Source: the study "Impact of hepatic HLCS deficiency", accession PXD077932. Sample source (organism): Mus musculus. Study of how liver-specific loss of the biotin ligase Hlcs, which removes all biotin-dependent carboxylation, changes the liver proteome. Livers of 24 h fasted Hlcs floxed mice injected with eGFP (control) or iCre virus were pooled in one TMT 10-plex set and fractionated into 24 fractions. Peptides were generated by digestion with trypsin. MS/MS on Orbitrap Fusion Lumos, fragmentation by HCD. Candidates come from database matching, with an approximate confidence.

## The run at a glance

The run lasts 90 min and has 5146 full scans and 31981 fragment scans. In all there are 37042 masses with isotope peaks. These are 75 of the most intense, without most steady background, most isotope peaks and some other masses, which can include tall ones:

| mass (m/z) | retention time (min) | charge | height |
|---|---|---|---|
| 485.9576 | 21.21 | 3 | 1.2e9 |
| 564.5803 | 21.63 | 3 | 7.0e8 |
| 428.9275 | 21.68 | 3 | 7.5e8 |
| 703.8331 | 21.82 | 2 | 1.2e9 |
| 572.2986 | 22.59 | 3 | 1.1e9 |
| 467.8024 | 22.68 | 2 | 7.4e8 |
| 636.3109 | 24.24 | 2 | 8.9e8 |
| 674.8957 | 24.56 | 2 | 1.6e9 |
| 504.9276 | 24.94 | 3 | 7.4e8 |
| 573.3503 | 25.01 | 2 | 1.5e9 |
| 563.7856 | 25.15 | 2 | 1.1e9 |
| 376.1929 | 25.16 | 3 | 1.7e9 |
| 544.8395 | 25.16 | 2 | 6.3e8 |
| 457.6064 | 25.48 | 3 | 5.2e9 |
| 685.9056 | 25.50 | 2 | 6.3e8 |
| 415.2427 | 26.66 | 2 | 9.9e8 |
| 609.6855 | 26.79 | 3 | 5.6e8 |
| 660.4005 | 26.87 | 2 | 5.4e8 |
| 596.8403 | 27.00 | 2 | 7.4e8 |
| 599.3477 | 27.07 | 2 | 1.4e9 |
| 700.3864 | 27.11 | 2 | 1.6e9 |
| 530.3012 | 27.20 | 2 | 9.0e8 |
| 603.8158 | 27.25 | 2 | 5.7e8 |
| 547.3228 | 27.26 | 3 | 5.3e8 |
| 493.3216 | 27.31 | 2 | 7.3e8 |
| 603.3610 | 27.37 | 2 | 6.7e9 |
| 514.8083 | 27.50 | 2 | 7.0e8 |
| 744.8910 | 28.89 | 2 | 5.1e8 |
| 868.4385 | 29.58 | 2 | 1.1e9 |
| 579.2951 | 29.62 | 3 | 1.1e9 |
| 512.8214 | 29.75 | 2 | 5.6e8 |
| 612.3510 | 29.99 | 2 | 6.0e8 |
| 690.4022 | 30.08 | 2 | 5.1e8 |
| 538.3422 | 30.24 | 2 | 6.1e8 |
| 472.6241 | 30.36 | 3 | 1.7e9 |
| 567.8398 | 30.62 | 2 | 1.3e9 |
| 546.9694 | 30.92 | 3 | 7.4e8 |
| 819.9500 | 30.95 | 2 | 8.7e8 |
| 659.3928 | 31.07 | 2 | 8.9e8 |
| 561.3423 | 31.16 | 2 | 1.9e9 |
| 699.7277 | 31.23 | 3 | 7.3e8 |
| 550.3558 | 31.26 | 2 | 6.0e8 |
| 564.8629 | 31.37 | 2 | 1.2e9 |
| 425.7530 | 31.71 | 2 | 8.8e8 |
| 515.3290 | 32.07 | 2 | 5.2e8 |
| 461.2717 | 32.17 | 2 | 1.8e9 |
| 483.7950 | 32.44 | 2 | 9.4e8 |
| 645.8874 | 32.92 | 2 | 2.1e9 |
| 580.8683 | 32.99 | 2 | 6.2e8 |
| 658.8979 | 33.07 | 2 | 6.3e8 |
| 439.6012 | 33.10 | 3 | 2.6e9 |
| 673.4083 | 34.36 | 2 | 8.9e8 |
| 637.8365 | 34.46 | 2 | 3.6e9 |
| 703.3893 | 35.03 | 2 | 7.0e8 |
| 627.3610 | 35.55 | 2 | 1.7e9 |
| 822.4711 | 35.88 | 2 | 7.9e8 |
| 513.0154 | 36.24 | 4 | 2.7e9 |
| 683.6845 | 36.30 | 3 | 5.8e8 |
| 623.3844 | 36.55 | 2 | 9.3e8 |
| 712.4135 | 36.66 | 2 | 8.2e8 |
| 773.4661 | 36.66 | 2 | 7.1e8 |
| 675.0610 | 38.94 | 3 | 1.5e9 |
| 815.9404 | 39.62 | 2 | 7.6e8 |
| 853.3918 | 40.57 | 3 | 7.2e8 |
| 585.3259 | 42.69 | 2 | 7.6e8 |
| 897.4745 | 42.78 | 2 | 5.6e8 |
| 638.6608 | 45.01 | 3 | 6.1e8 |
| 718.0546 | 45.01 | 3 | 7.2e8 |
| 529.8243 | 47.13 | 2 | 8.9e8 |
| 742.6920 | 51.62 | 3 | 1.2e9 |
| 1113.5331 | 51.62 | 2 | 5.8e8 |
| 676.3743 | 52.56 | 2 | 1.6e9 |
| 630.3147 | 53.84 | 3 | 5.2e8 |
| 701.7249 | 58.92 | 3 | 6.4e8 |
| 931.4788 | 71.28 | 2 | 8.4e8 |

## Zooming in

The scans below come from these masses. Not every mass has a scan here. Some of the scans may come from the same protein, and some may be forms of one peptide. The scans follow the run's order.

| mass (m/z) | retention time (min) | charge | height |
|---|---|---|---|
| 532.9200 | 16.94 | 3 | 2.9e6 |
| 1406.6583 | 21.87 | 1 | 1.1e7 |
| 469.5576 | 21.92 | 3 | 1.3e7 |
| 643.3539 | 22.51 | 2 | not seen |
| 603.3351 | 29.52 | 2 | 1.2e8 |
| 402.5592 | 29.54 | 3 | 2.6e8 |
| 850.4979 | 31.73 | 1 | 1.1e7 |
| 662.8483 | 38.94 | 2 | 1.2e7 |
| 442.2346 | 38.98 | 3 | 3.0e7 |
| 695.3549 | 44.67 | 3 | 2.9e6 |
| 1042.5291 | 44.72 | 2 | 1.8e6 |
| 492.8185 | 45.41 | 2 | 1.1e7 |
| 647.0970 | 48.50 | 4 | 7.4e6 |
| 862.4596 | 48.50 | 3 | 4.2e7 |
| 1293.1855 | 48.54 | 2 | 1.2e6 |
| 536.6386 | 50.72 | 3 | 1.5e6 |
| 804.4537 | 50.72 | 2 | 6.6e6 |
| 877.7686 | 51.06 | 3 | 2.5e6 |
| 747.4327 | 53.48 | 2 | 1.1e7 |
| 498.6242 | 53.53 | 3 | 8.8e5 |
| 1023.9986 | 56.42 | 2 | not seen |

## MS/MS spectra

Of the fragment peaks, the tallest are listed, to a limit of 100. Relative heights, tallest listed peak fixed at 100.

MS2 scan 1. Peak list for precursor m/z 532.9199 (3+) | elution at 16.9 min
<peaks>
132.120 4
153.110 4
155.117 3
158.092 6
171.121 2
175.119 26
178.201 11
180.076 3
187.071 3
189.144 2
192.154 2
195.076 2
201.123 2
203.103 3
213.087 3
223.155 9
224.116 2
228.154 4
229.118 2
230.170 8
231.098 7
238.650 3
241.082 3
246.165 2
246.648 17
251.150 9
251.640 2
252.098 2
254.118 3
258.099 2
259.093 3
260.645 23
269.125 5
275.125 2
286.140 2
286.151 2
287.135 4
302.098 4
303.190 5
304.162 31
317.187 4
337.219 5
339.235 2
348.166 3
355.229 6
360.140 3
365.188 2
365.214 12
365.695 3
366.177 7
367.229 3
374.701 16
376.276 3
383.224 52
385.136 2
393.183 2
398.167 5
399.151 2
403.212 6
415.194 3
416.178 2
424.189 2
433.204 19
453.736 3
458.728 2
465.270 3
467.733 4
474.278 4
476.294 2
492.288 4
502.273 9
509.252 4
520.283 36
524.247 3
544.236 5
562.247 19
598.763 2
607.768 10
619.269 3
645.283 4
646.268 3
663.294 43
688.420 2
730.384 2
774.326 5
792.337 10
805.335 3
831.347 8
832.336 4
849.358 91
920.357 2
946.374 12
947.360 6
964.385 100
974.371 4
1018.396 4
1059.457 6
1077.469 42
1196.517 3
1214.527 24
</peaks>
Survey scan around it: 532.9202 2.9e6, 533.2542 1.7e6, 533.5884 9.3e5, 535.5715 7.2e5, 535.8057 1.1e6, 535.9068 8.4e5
Putative peptide: (tmt)-H(ox)HLDGETEEER
Assignment confidence: probable, 90%
Explained peaks: 158.09 y1-NH3; 175.12 y1; 187.07 int GE; 201.12 int LD-CO; 203.10 int ET-CO; 213.09 int ET-H2O; 223.16 int HL-CO; 229.12 int LD; 230.17 whole tag; 231.10 int ET; 241.08 int EE-H2O; 251.15 int HL; 251.64 b2-H2O^2; 259.09 int EE; 260.65 b2^2; 286.14 int LDG; 286.15 y2-H2O; 287.14 y2-NH3; 302.10 int DGE; 304.16 y2; 317.19 b3^2; 355.23 a1; 360.14 int ETE; 365.70 b4-H2O^2; 366.18 int HLD; 374.70 b4^2; 383.22 b1; 403.21 b5^2; 415.19 y3-H2O; 416.18 y3-NH3; 433.20 y3; 458.73 b6-H2O^2; 467.73 b6^2; 492.29 a2; 502.27 b2-H2O; 509.25 b7-H2O^2; 520.28 b2; 544.24 y4-H2O; 562.25 y4; 598.76 y10-H2O^2; 607.77 y10^2; 645.28 y5-H2O; 646.27 y5-NH3; 663.29 y5; 730.38 b4-H2O; 774.33 y6-H2O; 792.34 y6; 831.35 y7-H2O; 832.34 y7-NH3; 849.36 y7; 946.37 y8-H2O; 947.36 y8-NH3; 964.39 y8; 1059.46 y9-H2O; 1077.47 y9; 1196.52 y10-H2O; 1214.53 y10

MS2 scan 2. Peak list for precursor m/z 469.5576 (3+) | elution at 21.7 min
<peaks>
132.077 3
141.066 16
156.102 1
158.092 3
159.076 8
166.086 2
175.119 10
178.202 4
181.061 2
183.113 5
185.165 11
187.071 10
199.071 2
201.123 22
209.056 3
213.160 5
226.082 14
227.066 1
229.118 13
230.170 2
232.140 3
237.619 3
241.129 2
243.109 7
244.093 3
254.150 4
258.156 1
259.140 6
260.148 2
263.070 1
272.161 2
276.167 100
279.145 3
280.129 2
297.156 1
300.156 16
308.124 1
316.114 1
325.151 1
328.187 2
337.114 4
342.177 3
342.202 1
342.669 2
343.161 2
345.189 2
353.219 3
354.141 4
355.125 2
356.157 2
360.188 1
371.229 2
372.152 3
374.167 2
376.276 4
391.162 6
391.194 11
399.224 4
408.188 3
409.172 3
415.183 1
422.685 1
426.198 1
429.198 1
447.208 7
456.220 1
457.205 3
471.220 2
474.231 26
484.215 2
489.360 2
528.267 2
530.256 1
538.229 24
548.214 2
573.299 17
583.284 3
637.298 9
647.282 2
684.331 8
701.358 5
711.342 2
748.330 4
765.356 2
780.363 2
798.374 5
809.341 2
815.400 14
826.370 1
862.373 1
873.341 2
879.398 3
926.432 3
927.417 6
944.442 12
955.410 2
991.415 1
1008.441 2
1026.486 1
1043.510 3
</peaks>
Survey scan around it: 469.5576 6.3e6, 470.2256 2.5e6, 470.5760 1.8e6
Putative peptide: ADIVENQVM(ox)DTR
Assignment confidence: confident, 99%
Explained peaks: 158.09 y1-NH3; 159.08 a2; 175.12 y1; 185.17 int IV-CO; 187.07 b2; 201.12 int DI-CO; 213.16 int IV; 226.08 int EN-H2O; 229.12 int DI; 243.11 int NQ; 244.09 int EN; 258.16 y2-H2O; 259.14 y2-NH3; 263.07 int M(ox)D; 272.16 a3; 276.17 y2; 300.16 b3; 325.15 int VEN-H2O; 328.19 int DIV; 342.18 int NQV; 342.20 int IVE; 343.16 int VEN; 354.14 int ENQ-H2O; 371.23 a4; 372.15 int ENQ; 374.17 y3-NH3; 391.19 y3; 399.22 b4; 471.22 int VENQ; 474.23 y4-CH4SO; 528.27 b5; 538.23 y4; 573.30 y5-CH4SO; 637.30 y5; 701.36 y6-CH4SO; 748.33 y6-NH3; 765.36 y6; 815.40 y7-CH4SO; 862.37 y7-NH3; 879.40 y7; 944.44 y8-CH4SO; 991.42 y8-NH3; 1008.44 y8; 1043.51 y9-CH4SO

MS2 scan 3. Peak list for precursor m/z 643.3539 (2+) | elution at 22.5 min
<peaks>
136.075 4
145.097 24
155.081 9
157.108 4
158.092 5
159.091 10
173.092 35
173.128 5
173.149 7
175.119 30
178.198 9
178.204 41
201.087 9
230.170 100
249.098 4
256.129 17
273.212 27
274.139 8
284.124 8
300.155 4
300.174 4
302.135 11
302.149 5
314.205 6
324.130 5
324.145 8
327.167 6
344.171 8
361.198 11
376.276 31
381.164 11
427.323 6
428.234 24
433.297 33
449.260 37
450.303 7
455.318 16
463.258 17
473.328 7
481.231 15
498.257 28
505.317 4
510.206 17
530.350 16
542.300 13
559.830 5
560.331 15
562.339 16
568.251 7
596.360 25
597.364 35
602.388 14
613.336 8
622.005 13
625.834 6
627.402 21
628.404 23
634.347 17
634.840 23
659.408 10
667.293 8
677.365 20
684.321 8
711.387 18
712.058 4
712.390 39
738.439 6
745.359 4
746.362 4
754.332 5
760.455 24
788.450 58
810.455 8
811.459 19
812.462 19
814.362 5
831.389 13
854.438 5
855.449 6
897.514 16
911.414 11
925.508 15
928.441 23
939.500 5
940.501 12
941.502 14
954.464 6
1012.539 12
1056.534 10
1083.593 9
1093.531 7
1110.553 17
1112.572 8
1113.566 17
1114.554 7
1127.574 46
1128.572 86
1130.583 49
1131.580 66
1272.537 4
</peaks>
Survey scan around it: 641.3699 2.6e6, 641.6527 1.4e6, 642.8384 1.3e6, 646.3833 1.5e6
Putative peptide: K(tmt)PFGEHWR
Assignment confidence: likely, 75%
Competing matches: (tmt)-KPFGEHWR (unlikely, 10%)
Explained peaks (first sequence): 157.11 y1-H2O; 158.09 y1-NH3; 159.09 imm(W); 175.12 y1; 230.17 whole tag; 302.15 int PFG; 324.13 int GEH; 344.17 y2-NH3; 361.20 y2; 427.32 a2; 455.32 b2; 463.26 b6^2; 481.23 y3-NH3; 498.26 y3; 510.21 int GEHW; 568.25 int PFGEH; 602.39 b3; 634.35 precursor-H2O^2; 634.84 precursor-NH3^2; 659.41 b4; 667.29 y5-NH3; 684.32 y5; 754.33 int PFGEHW; 760.46 a5; 788.45 b5; 814.36 y6-NH3; 831.39 y6; 897.51 a6; 911.41 y7-NH3; 925.51 b6; 928.44 y7

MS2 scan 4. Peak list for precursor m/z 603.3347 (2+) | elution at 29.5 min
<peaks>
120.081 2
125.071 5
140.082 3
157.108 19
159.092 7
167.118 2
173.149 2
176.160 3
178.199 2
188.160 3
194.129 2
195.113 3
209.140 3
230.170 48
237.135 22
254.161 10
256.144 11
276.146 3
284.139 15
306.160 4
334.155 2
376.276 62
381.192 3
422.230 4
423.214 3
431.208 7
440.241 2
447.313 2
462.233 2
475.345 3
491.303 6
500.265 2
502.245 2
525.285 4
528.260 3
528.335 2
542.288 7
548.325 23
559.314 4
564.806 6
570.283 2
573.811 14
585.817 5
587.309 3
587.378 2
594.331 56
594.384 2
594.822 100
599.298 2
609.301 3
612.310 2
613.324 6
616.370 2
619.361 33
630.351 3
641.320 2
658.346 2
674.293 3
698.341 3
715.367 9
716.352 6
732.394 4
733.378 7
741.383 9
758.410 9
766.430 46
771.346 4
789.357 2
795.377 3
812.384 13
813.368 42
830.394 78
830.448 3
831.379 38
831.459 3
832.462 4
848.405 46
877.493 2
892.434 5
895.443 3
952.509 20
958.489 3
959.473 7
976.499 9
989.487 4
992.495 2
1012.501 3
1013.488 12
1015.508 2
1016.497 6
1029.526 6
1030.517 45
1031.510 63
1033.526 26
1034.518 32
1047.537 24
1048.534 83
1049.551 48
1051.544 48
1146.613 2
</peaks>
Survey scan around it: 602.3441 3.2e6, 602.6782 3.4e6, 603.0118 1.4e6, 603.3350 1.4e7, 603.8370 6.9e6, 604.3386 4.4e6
Putative peptide: RPWFAGDK(tmt)
Assignment confidence: confident, 99%
Explained peaks: 120.08 imm(F); 159.09 imm(W); 230.17 whole tag; 237.14 b2-NH3; 254.16 b2; 256.14 int PW-CO; 284.14 int PW; 306.16 int WF-CO; 334.16 int WF; 376.28 y1; 422.23 b3-H2O; 423.21 b3-NH3; 431.21 int PWF; 440.24 b3; 491.30 y2; 502.25 int PWFA; 525.29 y7^2; 548.33 y3; 559.31 a4; 570.28 b4-NH3; 587.31 b4; 594.33 precursor-H2O^2; 594.82 precursor-NH3^2; 619.36 y4; 630.35 a5; 641.32 b5-NH3; 658.35 b5; 674.29 int PWFAGD; 698.34 b6-NH3; 715.37 b6; 766.43 y5; 812.38 b7-H2O; 813.37 b7-NH3; 830.39 b7; 952.51 y6

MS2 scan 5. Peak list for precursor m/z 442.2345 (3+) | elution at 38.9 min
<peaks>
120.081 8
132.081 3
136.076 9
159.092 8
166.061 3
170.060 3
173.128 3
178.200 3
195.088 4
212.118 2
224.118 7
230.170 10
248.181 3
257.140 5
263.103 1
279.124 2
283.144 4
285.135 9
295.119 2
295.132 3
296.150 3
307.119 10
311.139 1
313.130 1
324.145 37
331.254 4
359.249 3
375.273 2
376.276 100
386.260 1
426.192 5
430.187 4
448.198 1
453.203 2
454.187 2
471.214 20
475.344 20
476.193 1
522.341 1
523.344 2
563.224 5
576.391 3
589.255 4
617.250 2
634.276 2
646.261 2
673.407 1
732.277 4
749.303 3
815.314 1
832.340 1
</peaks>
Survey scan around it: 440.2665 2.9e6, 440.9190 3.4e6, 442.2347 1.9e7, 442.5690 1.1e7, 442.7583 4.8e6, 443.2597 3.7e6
Putative peptide: WHFYDTVK(tmt)
Assignment confidence: confident, 99%
Explained peaks: 120.08 imm(F); 136.08 imm(Y); 159.09 imm(W); 230.17 whole tag; 257.14 int HF-CO; 283.14 int FY-CO; 285.14 int HF; 296.15 a2; 311.14 int FY; 324.15 b2; 359.25 y1-NH3; 376.28 y1; 448.20 int HFY; 453.20 b3-H2O; 471.21 b3; 475.34 y2; 563.22 int HFYD; 576.39 y3; 634.28 b4; 673.41 y4-H2O; 749.30 b5; 832.34 b6-H2O

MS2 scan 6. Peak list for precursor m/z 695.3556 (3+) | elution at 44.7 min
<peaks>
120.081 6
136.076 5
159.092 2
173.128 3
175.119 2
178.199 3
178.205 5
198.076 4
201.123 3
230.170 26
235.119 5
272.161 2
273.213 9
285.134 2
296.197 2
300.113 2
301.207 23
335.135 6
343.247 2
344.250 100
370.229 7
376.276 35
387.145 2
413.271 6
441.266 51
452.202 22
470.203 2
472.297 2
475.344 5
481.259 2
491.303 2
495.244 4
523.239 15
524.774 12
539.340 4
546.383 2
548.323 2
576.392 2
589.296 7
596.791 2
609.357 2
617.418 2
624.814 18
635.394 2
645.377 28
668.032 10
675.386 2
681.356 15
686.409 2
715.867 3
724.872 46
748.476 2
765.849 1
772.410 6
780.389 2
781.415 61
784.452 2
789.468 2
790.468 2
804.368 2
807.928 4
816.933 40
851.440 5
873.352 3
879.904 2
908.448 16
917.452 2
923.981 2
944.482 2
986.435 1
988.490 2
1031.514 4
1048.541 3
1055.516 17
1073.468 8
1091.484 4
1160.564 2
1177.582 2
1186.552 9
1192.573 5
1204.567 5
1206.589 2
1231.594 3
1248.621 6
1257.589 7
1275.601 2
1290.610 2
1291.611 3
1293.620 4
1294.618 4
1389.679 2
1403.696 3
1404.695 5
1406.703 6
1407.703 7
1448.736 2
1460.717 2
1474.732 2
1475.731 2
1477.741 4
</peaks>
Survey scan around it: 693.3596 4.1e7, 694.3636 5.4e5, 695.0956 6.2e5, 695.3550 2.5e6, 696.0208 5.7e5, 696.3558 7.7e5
Putative peptide: (tmt)-AC(triox)ALSIAESC(cam)RPGDK(tmt)
Assignment confidence: probable, 90%
Explained peaks: 173.13 int LS-CO; 201.12 int LS; 230.17 whole tag; 272.16 int ALS; 273.21 a1; 301.21 b1; 376.28 y1; 452.20 b2; 481.26 y6^2; 491.30 y2; 495.24 a3; 523.24 b3; 524.77 y7^2; 548.32 y3; 589.30 y8^2; 624.81 y9^2; 645.38 y4; 681.36 y10^2; 715.87 y11-H2O^2; 724.87 y11^2; 772.41 y12-H2O^2; 781.42 y12^2; 784.45 y5-NH3; 807.93 y13-H2O^2; 816.93 y13^2; 944.48 y6-NH3; 1031.51 y7-NH3; 1048.54 y7; 1160.56 y8-NH3; 1177.58 y8; 1231.59 y9-NH3; 1248.62 y9; 1448.74 y11

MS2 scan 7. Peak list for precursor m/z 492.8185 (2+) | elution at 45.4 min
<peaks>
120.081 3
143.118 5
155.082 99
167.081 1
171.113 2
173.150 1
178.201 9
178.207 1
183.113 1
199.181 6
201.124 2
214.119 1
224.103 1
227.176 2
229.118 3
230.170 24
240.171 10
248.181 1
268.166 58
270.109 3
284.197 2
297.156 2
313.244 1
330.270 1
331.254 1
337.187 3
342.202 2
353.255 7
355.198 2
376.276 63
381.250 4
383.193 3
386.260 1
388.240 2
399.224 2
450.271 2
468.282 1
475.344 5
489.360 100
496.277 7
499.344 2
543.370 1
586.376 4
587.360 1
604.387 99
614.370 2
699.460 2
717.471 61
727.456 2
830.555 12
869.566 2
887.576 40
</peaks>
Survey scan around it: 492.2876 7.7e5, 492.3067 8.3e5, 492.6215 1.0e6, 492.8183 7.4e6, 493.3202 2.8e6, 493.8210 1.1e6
Putative peptide: VAIPEVK(tmt)
Assignment confidence: probable, 90%
Explained peaks: 143.12 a2; 171.11 b2; 230.17 whole tag; 284.20 b3; 353.26 a4; 376.28 y1; 381.25 b4; 475.34 y2; 586.38 y3-H2O; 587.36 y3-NH3; 604.39 y3

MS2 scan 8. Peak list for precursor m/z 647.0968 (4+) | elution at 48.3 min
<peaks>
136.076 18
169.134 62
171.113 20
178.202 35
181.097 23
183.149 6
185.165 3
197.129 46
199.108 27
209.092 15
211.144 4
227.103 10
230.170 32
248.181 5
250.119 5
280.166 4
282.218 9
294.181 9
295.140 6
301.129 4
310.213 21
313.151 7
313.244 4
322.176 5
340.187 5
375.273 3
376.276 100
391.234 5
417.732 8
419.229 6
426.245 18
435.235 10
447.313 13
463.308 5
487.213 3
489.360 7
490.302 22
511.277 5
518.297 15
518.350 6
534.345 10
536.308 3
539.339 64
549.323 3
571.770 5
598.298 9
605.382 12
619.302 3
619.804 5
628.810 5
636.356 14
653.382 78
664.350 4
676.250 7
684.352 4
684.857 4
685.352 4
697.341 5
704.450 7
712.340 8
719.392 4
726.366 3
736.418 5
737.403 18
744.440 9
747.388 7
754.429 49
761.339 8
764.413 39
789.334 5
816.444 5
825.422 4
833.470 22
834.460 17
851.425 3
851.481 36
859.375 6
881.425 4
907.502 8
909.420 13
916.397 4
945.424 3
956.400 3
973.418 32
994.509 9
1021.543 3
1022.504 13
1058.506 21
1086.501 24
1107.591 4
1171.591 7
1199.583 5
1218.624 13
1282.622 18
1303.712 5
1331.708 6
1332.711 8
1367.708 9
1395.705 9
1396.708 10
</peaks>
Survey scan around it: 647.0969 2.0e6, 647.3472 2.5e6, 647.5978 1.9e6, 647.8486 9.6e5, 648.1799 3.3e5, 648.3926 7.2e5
Putative peptide: EPIPVLPTVHYNM(ox)GGIPTNYK(tmt)
Assignment confidence: likely, 80%
Explained peaks: 136.08 imm(Y); 199.11 a2; 209.09 b2-H2O; 227.10 b2; 230.17 whole tag; 295.14 int PTN-H2O; 310.21 int IPV; 313.15 int PTN; 322.18 b3-H2O; 340.19 b3; 376.28 y1; 417.73 y5-NH3^2; 419.23 b4-H2O; 426.25 y5^2; 435.24 int PTVH; 518.30 b5-H2O; 536.31 b5; 539.34 y2; 598.30 int PTVHY; 636.36 y3-NH3; 653.38 y3; 712.34 int PTVHYN; 736.42 y4-H2O; 737.40 y4-NH3; 754.43 y4; 833.47 y5-H2O; 834.46 y5-NH3; 851.48 y5

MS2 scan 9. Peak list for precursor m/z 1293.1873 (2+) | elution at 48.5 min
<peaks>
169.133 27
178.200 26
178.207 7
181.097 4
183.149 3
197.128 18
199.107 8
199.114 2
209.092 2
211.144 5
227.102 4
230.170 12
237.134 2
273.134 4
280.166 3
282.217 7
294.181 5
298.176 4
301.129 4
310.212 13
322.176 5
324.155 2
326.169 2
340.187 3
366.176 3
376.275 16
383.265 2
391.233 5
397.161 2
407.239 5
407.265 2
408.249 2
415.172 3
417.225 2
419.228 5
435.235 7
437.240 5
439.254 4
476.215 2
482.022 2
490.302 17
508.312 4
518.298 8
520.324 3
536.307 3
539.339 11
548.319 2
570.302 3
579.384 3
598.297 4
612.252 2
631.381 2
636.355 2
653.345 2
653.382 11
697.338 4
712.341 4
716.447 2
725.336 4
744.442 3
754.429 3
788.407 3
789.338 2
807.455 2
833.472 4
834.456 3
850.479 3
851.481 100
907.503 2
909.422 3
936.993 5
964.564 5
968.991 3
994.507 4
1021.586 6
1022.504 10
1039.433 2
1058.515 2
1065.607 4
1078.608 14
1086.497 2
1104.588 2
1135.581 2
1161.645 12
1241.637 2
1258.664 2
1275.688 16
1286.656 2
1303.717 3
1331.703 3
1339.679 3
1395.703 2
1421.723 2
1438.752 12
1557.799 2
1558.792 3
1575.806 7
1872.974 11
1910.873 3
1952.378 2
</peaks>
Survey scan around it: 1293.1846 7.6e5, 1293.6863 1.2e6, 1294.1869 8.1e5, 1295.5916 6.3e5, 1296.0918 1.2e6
Putative peptide: EPIPVLPTVHYNM(ox)GGIPTNYK(tmt)
Assignment confidence: confident, 99%
Explained peaks: 199.11 a2; 209.09 b2-H2O; 227.10 b2; 230.17 whole tag; 280.17 int PTV-H2O; 298.18 int PTV; 310.21 int IPV; 322.18 b3-H2O; 340.19 b3; 376.28 y1; 407.27 int PIPV; 415.17 int HYN; 419.23 b4-H2O; 435.24 int PTVH; 437.24 b4; 476.22 int PTNY; 508.31 a5; 518.30 b5-H2O; 536.31 b5; 539.34 y2; 598.30 int PTVHY; 631.38 b6-H2O; 636.36 y3-NH3; 653.38 y3; 712.34 int PTVHYN; 754.43 y4; 833.47 y5-H2O; 834.46 y5-NH3; 851.48 y5; 936.99 y15-CH4SO^2; 964.56 y6; 968.99 y15^2; 1021.59 y7; 1065.61 b10-H2O; 1078.61 y8; 1161.65 y9-CH4SO; 1275.69 y10-CH4SO; 1339.68 y10; 1438.75 y11-CH4SO; 1557.80 b15-CH4SO; 1558.79 b15-CH4SO M+1; 1575.81 y12-CH4SO; 1872.97 y15-CH4SO

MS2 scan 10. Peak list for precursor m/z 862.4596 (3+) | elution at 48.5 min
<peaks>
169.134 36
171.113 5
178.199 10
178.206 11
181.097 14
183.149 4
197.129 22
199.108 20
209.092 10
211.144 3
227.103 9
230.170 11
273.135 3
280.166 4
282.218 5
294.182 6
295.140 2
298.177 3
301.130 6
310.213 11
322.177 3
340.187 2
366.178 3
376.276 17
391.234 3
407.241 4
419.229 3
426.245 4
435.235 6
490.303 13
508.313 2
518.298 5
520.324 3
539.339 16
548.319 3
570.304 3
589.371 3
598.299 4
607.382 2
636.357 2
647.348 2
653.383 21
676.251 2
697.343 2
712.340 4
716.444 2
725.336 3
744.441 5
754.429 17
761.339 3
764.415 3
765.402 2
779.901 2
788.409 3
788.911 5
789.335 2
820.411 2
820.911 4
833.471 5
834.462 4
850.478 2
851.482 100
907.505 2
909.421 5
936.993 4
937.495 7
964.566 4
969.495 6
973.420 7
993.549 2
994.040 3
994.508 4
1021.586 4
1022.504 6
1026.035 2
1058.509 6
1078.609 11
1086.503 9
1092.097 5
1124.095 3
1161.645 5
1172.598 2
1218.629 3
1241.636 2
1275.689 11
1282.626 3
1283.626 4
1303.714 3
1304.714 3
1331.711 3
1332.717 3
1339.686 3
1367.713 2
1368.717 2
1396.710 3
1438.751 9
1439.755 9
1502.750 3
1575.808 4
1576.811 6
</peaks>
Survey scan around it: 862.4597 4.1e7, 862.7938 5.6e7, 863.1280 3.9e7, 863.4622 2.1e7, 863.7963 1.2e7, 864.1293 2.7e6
Same neutral mass as scan 9, at another charge and at about the same time. Recurring here: scan 9's y2, y3, y4, y5, y6, y7, y8 and y10.
Putative peptide: EPIPVLPTVHYNM(ox)GGIPTNYK(tmt)
Assignment confidence: confident, 99%
Explained peaks: 199.11 a2; 209.09 b2-H2O; 227.10 b2; 230.17 whole tag; 280.17 int PTV-H2O; 298.18 int PTV; 310.21 int IPV; 322.18 b3-H2O; 340.19 b3; 376.28 y1; 419.23 b4-H2O; 426.25 y5^2; 435.24 int PTVH; 508.31 int PVLPT; 518.30 b5-H2O; 539.34 y2; 598.30 int PTVHY; 607.38 int PVLPTV; 636.36 y3-NH3; 653.38 y3; 712.34 int PTVHYN; 754.43 y4; 788.41 y12-CH4SO^2; 788.91 y12-CH4SO^2 M+1; 820.41 y12^2; 820.91 y12^2 M+1; 833.47 y5-H2O; 834.46 y5-NH3; 851.48 y5; 964.57 y6; 1021.59 y7; 1078.61 y8; 1161.65 y9-CH4SO; 1275.69 y10-CH4SO; 1339.69 y10; 1438.75 y11-CH4SO; 1439.76 y11-CH4SO M+1; 1502.75 y11; 1575.81 y12-CH4SO; 1576.81 y12-CH4SO M+1

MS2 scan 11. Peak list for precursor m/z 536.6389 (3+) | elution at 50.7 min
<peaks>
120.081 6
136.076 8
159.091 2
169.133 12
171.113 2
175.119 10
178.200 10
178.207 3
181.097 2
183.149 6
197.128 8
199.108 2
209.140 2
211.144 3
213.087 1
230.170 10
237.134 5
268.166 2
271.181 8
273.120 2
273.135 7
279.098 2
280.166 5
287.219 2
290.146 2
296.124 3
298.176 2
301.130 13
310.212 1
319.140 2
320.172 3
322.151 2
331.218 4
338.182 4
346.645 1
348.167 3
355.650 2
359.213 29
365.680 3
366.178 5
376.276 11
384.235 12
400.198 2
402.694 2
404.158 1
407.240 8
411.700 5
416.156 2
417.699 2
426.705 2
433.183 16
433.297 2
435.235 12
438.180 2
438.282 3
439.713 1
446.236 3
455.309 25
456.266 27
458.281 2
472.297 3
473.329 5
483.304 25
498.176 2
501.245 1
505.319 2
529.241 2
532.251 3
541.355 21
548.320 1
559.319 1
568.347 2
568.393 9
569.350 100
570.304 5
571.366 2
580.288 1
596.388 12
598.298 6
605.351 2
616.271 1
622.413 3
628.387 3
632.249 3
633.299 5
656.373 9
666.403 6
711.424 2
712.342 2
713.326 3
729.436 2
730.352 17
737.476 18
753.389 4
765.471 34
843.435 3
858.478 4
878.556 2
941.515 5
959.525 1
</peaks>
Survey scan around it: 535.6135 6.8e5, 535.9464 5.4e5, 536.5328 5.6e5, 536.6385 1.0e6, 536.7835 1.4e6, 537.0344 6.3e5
Putative peptide: (tmt)-EPIPVLPTVHYN
Assignment confidence: confident, 99%
Explained peaks: 136.08 imm(Y); 169.13 int PV-CO; 171.11 int PT-CO; 181.10 int PT-H2O; 183.15 int PI-CO; 197.13 int PV; 199.11 int PT; 209.14 int VH-CO; 211.14 int PI; 230.17 whole tag; 237.13 int VH; 273.14 int HY-CO; 279.10 y2-NH3; 280.17 int PTV-H2O; 296.12 y2; 298.18 int PTV; 301.13 int HY; 310.21 int IPV; 320.17 int TVH-H2O; 331.22 a1; 338.18 int TVH; 359.21 b1; 365.68 y6^2; 400.20 int VHY; 416.16 y3-NH3; 433.18 y3; 435.24 int PTVH; 456.27 b2; 501.25 int TVHY; 532.25 y4; 541.36 a3; 569.35 b3; 598.30 int PTVHY; 616.27 y5-NH3; 633.30 y5; 666.40 b4; 712.34 y6-H2O; 713.33 y6-NH3; 730.35 y6; 737.48 a5; 765.47 b5; 843.44 y7; 878.56 b6

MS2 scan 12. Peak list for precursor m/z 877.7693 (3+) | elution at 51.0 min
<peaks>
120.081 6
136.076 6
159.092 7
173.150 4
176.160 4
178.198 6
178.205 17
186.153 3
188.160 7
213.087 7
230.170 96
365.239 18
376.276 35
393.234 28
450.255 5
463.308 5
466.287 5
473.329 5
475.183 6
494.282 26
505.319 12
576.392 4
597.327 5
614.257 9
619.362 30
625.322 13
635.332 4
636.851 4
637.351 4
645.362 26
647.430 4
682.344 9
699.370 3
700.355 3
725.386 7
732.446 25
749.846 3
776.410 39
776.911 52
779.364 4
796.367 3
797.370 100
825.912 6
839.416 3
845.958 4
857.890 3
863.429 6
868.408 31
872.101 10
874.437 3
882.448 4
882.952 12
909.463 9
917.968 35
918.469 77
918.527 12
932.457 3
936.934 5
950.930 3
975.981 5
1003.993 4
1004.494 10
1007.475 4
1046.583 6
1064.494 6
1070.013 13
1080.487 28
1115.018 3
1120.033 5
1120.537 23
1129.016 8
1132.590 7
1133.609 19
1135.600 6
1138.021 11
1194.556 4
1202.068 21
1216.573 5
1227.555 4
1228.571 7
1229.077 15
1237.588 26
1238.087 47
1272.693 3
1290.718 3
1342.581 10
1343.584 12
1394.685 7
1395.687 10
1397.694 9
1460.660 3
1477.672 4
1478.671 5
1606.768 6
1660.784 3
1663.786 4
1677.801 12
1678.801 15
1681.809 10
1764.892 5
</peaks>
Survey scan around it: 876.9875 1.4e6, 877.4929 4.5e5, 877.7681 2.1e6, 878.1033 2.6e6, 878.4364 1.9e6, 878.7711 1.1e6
Putative peptide: (tmt)-YTMGDAPDFDRSQWLNEK(tmt)
Assignment confidence: confident, 99%
Explained peaks: 120.08 imm(F); 136.08 imm(Y); 159.09 imm(W); 213.09 int PD; 230.17 whole tag; 365.24 a1; 376.28 y1; 393.23 b1; 466.29 a2; 475.18 int PDFD; 494.28 b2; 505.32 y2; 597.33 a3; 619.36 y3; 625.32 b3; 636.85 y8-NH3^2; 637.35 y8-NH3^2 M+1; 645.36 y8^2; 682.34 b4; 732.45 y4; 749.85 b11^2; 776.41 y10^2; 776.91 y10^2 M+1; 779.36 b5-H2O; 797.37 b5; 868.41 b6; 872.10 precursor-NH3^3; 882.45 y12^2; 909.46 y13-NH3^2; 917.97 y13^2; 918.47 y13^2 M+1; 918.53 y5; 1003.99 y15^2; 1004.49 y15^2 M+1; 1046.58 y6; 1080.49 b8; 1120.03 y17^2; 1133.61 y7; 1227.56 b9; 1272.69 y8-NH3; 1342.58 b10; 1343.58 b10 M+1

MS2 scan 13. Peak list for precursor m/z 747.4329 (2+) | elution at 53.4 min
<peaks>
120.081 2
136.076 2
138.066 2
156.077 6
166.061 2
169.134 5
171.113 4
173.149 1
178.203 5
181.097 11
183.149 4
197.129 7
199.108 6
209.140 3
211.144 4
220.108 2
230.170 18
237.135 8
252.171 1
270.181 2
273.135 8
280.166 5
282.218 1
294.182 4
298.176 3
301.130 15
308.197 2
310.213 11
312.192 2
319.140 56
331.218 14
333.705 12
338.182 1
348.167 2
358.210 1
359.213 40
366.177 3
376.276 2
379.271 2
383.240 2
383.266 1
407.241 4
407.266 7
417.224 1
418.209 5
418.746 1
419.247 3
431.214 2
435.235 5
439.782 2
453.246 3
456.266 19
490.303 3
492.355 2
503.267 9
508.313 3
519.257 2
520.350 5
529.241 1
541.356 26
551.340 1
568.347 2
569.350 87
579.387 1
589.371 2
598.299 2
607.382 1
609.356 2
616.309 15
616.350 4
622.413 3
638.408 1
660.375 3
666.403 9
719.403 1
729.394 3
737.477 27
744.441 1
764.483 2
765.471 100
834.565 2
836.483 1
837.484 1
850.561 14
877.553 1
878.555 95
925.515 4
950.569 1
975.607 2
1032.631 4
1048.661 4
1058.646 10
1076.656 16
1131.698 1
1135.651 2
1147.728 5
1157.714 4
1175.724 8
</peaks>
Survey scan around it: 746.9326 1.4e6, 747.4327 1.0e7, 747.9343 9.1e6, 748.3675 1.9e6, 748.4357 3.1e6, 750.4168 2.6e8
Relative to scan 11, this peptide measures about 114.04 Da lighter. Recurring here: scan 11's b1, b2, b3, b4, b5 and b6. Shifted by that mass: scan 11's y3 to 319.14 (y2 here), y4 to 418.21 (y3 here), y5 to 519.26 (y4 here), y6 to 616.31 (y5 here), y7 to 729.39 (y6 here).
Putative peptide: (tmt)-EPIPVLPTVHY
Assignment confidence: confident, 99%
Explained peaks: 136.08 imm(Y); 169.13 int PV-CO; 171.11 int PT-CO; 181.10 int PT-H2O; 183.15 int PI-CO; 197.13 int PV; 199.11 int PT; 209.14 int VH-CO; 211.14 int PI; 230.17 whole tag; 237.14 int VH; 280.17 int PTV-H2O; 294.18 int LPT-H2O; 298.18 int PTV; 301.13 y2-H2O; 308.20 int PIP; 310.21 int IPV; 312.19 int LPT; 319.14 y2; 331.22 a1; 338.18 int TVH; 359.21 b1; 407.27 int PIPV; 418.21 y3; 435.24 int PTVH; 456.27 b2; 508.31 int PVLPT; 519.26 y4; 520.35 int PIPVL; 541.36 a3; 551.34 b3-H2O; 569.35 b3; 598.30 y5-H2O; 607.38 int PVLPTV; 616.31 y5; 638.41 a4; 666.40 b4; 729.39 y6; 737.48 a5; 765.47 b5; 850.56 a6; 878.56 b6; 925.52 y8; 975.61 b7; 1048.66 a8; 1058.65 b8-H2O; 1076.66 b8; 1135.65 y10; 1147.73 a9; 1157.71 b9-H2O; 1175.72 b9

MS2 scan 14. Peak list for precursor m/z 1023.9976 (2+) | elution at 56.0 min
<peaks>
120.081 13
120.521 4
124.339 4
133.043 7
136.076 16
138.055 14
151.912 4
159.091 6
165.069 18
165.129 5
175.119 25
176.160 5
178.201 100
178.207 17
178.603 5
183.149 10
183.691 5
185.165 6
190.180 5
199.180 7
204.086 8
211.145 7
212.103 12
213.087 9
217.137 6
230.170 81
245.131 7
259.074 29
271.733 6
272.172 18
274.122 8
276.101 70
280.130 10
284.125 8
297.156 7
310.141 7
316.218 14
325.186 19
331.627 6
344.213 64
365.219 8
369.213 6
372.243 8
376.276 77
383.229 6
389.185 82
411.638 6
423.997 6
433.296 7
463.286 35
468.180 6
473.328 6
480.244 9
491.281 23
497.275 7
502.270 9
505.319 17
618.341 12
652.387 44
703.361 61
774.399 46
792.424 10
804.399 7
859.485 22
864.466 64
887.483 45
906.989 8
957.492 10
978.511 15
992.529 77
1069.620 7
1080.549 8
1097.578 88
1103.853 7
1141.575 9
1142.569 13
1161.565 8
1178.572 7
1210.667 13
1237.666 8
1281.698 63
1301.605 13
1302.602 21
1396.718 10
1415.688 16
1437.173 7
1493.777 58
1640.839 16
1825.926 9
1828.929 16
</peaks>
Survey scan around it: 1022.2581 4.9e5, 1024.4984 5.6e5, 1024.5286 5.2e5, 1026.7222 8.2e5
Putative peptide: M(ox)QLIMLC(cam)YNPDFEK(tmt)
Assignment confidence: confident, 99%
Explained peaks: 120.08 imm(F); 133.04 imm(C(cam)); 136.08 imm(Y); 212.10 b2-CH4SO; 230.17 whole tag; 259.07 b2-NH3; 276.10 b2; 325.19 b3-CH4SO; 376.28 y1; 389.19 b3; 502.27 b4; 505.32 y2; 652.39 y3; 864.47 y5; 978.51 y6; 1141.58 y7; 1142.57 y7 M+1; 1301.61 y8

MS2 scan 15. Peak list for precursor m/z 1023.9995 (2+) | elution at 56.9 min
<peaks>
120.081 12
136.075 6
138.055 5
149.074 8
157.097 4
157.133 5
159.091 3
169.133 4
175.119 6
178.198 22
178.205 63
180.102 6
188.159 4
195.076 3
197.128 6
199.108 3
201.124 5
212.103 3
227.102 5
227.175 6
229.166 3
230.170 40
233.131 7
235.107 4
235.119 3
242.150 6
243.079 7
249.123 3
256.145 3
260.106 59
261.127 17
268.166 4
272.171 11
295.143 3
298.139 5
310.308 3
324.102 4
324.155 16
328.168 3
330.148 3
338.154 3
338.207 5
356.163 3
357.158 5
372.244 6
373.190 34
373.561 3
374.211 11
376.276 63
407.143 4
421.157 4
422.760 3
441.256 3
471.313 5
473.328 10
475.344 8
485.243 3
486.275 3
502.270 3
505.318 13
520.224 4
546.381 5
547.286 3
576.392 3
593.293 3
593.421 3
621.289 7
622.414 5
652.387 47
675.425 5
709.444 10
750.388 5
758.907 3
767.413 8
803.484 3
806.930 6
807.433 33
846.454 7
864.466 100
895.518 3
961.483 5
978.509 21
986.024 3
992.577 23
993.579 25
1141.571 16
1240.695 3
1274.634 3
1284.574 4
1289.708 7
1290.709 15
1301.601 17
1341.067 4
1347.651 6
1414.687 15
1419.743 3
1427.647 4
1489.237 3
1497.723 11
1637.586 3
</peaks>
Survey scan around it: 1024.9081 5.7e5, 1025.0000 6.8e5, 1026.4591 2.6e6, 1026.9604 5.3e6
The same precursor as scan 14. A modification may sit on another residue here, which would move the fragments between the two sites. Recurring here: scan 14's y1, y2, y3, y5, y6, y7 and y8.
Putative peptide: MQLIM(ox)LC(cam)YNPDFEK(tmt)
Assignment confidence: confident, 99%
Explained peaks: 120.08 imm(F); 136.08 imm(Y); 212.10 int NP; 227.18 int LI; 230.17 whole tag; 233.13 int IM(ox)-CO; 242.15 int QL; 243.08 b2-NH3; 260.11 b2; 261.13 int IM(ox); 324.10 int C(cam)Y; 356.16 b3-NH3; 373.19 b3; 374.21 int LIM(ox); 376.28 y1; 421.16 int M(ox)LC(cam); 486.28 b4; 502.27 int QLIM(ox); 505.32 y2; 652.39 y3; 750.39 y4-NH3; 767.41 y4; 846.45 y5-H2O; 864.47 y5; 961.48 y6-NH3; 978.51 y6; 1141.57 y7; 1284.57 y8-NH3; 1301.60 y8; 1414.69 y9; 1497.72 y10-CH4SO

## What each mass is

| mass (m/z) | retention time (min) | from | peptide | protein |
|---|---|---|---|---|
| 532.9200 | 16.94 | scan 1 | (tmt)-H(ox)HLDGETEEER | Gstm1 |
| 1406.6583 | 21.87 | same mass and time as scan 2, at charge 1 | ADIVENQVM(ox)DTR | Gstm1 |
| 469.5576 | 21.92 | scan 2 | ADIVENQVM(ox)DTR | Gstm1 |
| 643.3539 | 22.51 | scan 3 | K(tmt)PFGEHWR (site uncertain) | Sdha |
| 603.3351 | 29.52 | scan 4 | RPWFAGDK(tmt) | Gstm1 (or a close relative) |
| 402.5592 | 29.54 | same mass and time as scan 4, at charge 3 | RPWFAGDK(tmt) | Gstm1 (or a close relative) |
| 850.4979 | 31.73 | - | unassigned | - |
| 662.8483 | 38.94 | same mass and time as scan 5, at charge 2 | WHFYDTVK(tmt) | Sdha |
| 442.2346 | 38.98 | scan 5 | WHFYDTVK(tmt) | Sdha |
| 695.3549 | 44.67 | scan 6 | (tmt)-AC(triox)ALSIAESC(cam)RPGDK(tmt) | Sdha |
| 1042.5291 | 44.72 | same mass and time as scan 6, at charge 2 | (tmt)-AC(triox)ALSIAESC(cam)RPGDK(tmt) | Sdha |
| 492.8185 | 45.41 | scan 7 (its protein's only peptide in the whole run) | VAIPEVK(tmt) | Wnk1 (rests on one peptide) |
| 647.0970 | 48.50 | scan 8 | EPIPVLPTVHYNM(ox)GGIPTNYK(tmt) (uncertain) | Sdha, if the peptide is right |
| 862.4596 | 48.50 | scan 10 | EPIPVLPTVHYNM(ox)GGIPTNYK(tmt) | Sdha |
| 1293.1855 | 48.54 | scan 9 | EPIPVLPTVHYNM(ox)GGIPTNYK(tmt) | Sdha |
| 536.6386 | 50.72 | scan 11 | (tmt)-EPIPVLPTVHYN | Sdha |
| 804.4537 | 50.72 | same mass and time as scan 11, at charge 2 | (tmt)-EPIPVLPTVHYN | Sdha |
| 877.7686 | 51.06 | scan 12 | (tmt)-YTMGDAPDFDRSQWLNEK(tmt) | Gstm1 |
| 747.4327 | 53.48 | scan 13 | (tmt)-EPIPVLPTVHY | Sdha |
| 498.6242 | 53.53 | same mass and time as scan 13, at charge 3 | (tmt)-EPIPVLPTVHY | Sdha |
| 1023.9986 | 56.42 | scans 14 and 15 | MQLIM(ox)LC(cam)YNPDFEK(tmt) | Gstm1 |

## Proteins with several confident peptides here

- Scans 1, 2, 4, 12, 14 and 15: 5 peptides of Glutathione S-transferase Mu 1 (Gstm1, P10649). These scans cover residues 33-50, 84-94, 97-122 and 145-152 of its 218 residues. 1 of the peptides could also come from a close relative.
- Scans 3, 5, 6, 9, 10, 11 and 13: 6 peptides of Succinate dehydrogenase [ubiquinone] flavoprotein subunit, mitochondrial (Sdha, Q8K2B3). These scans cover residues 121-128, 398-418, 466-480 and 616-623 of its 664 residues. Scan 8 may belong here too.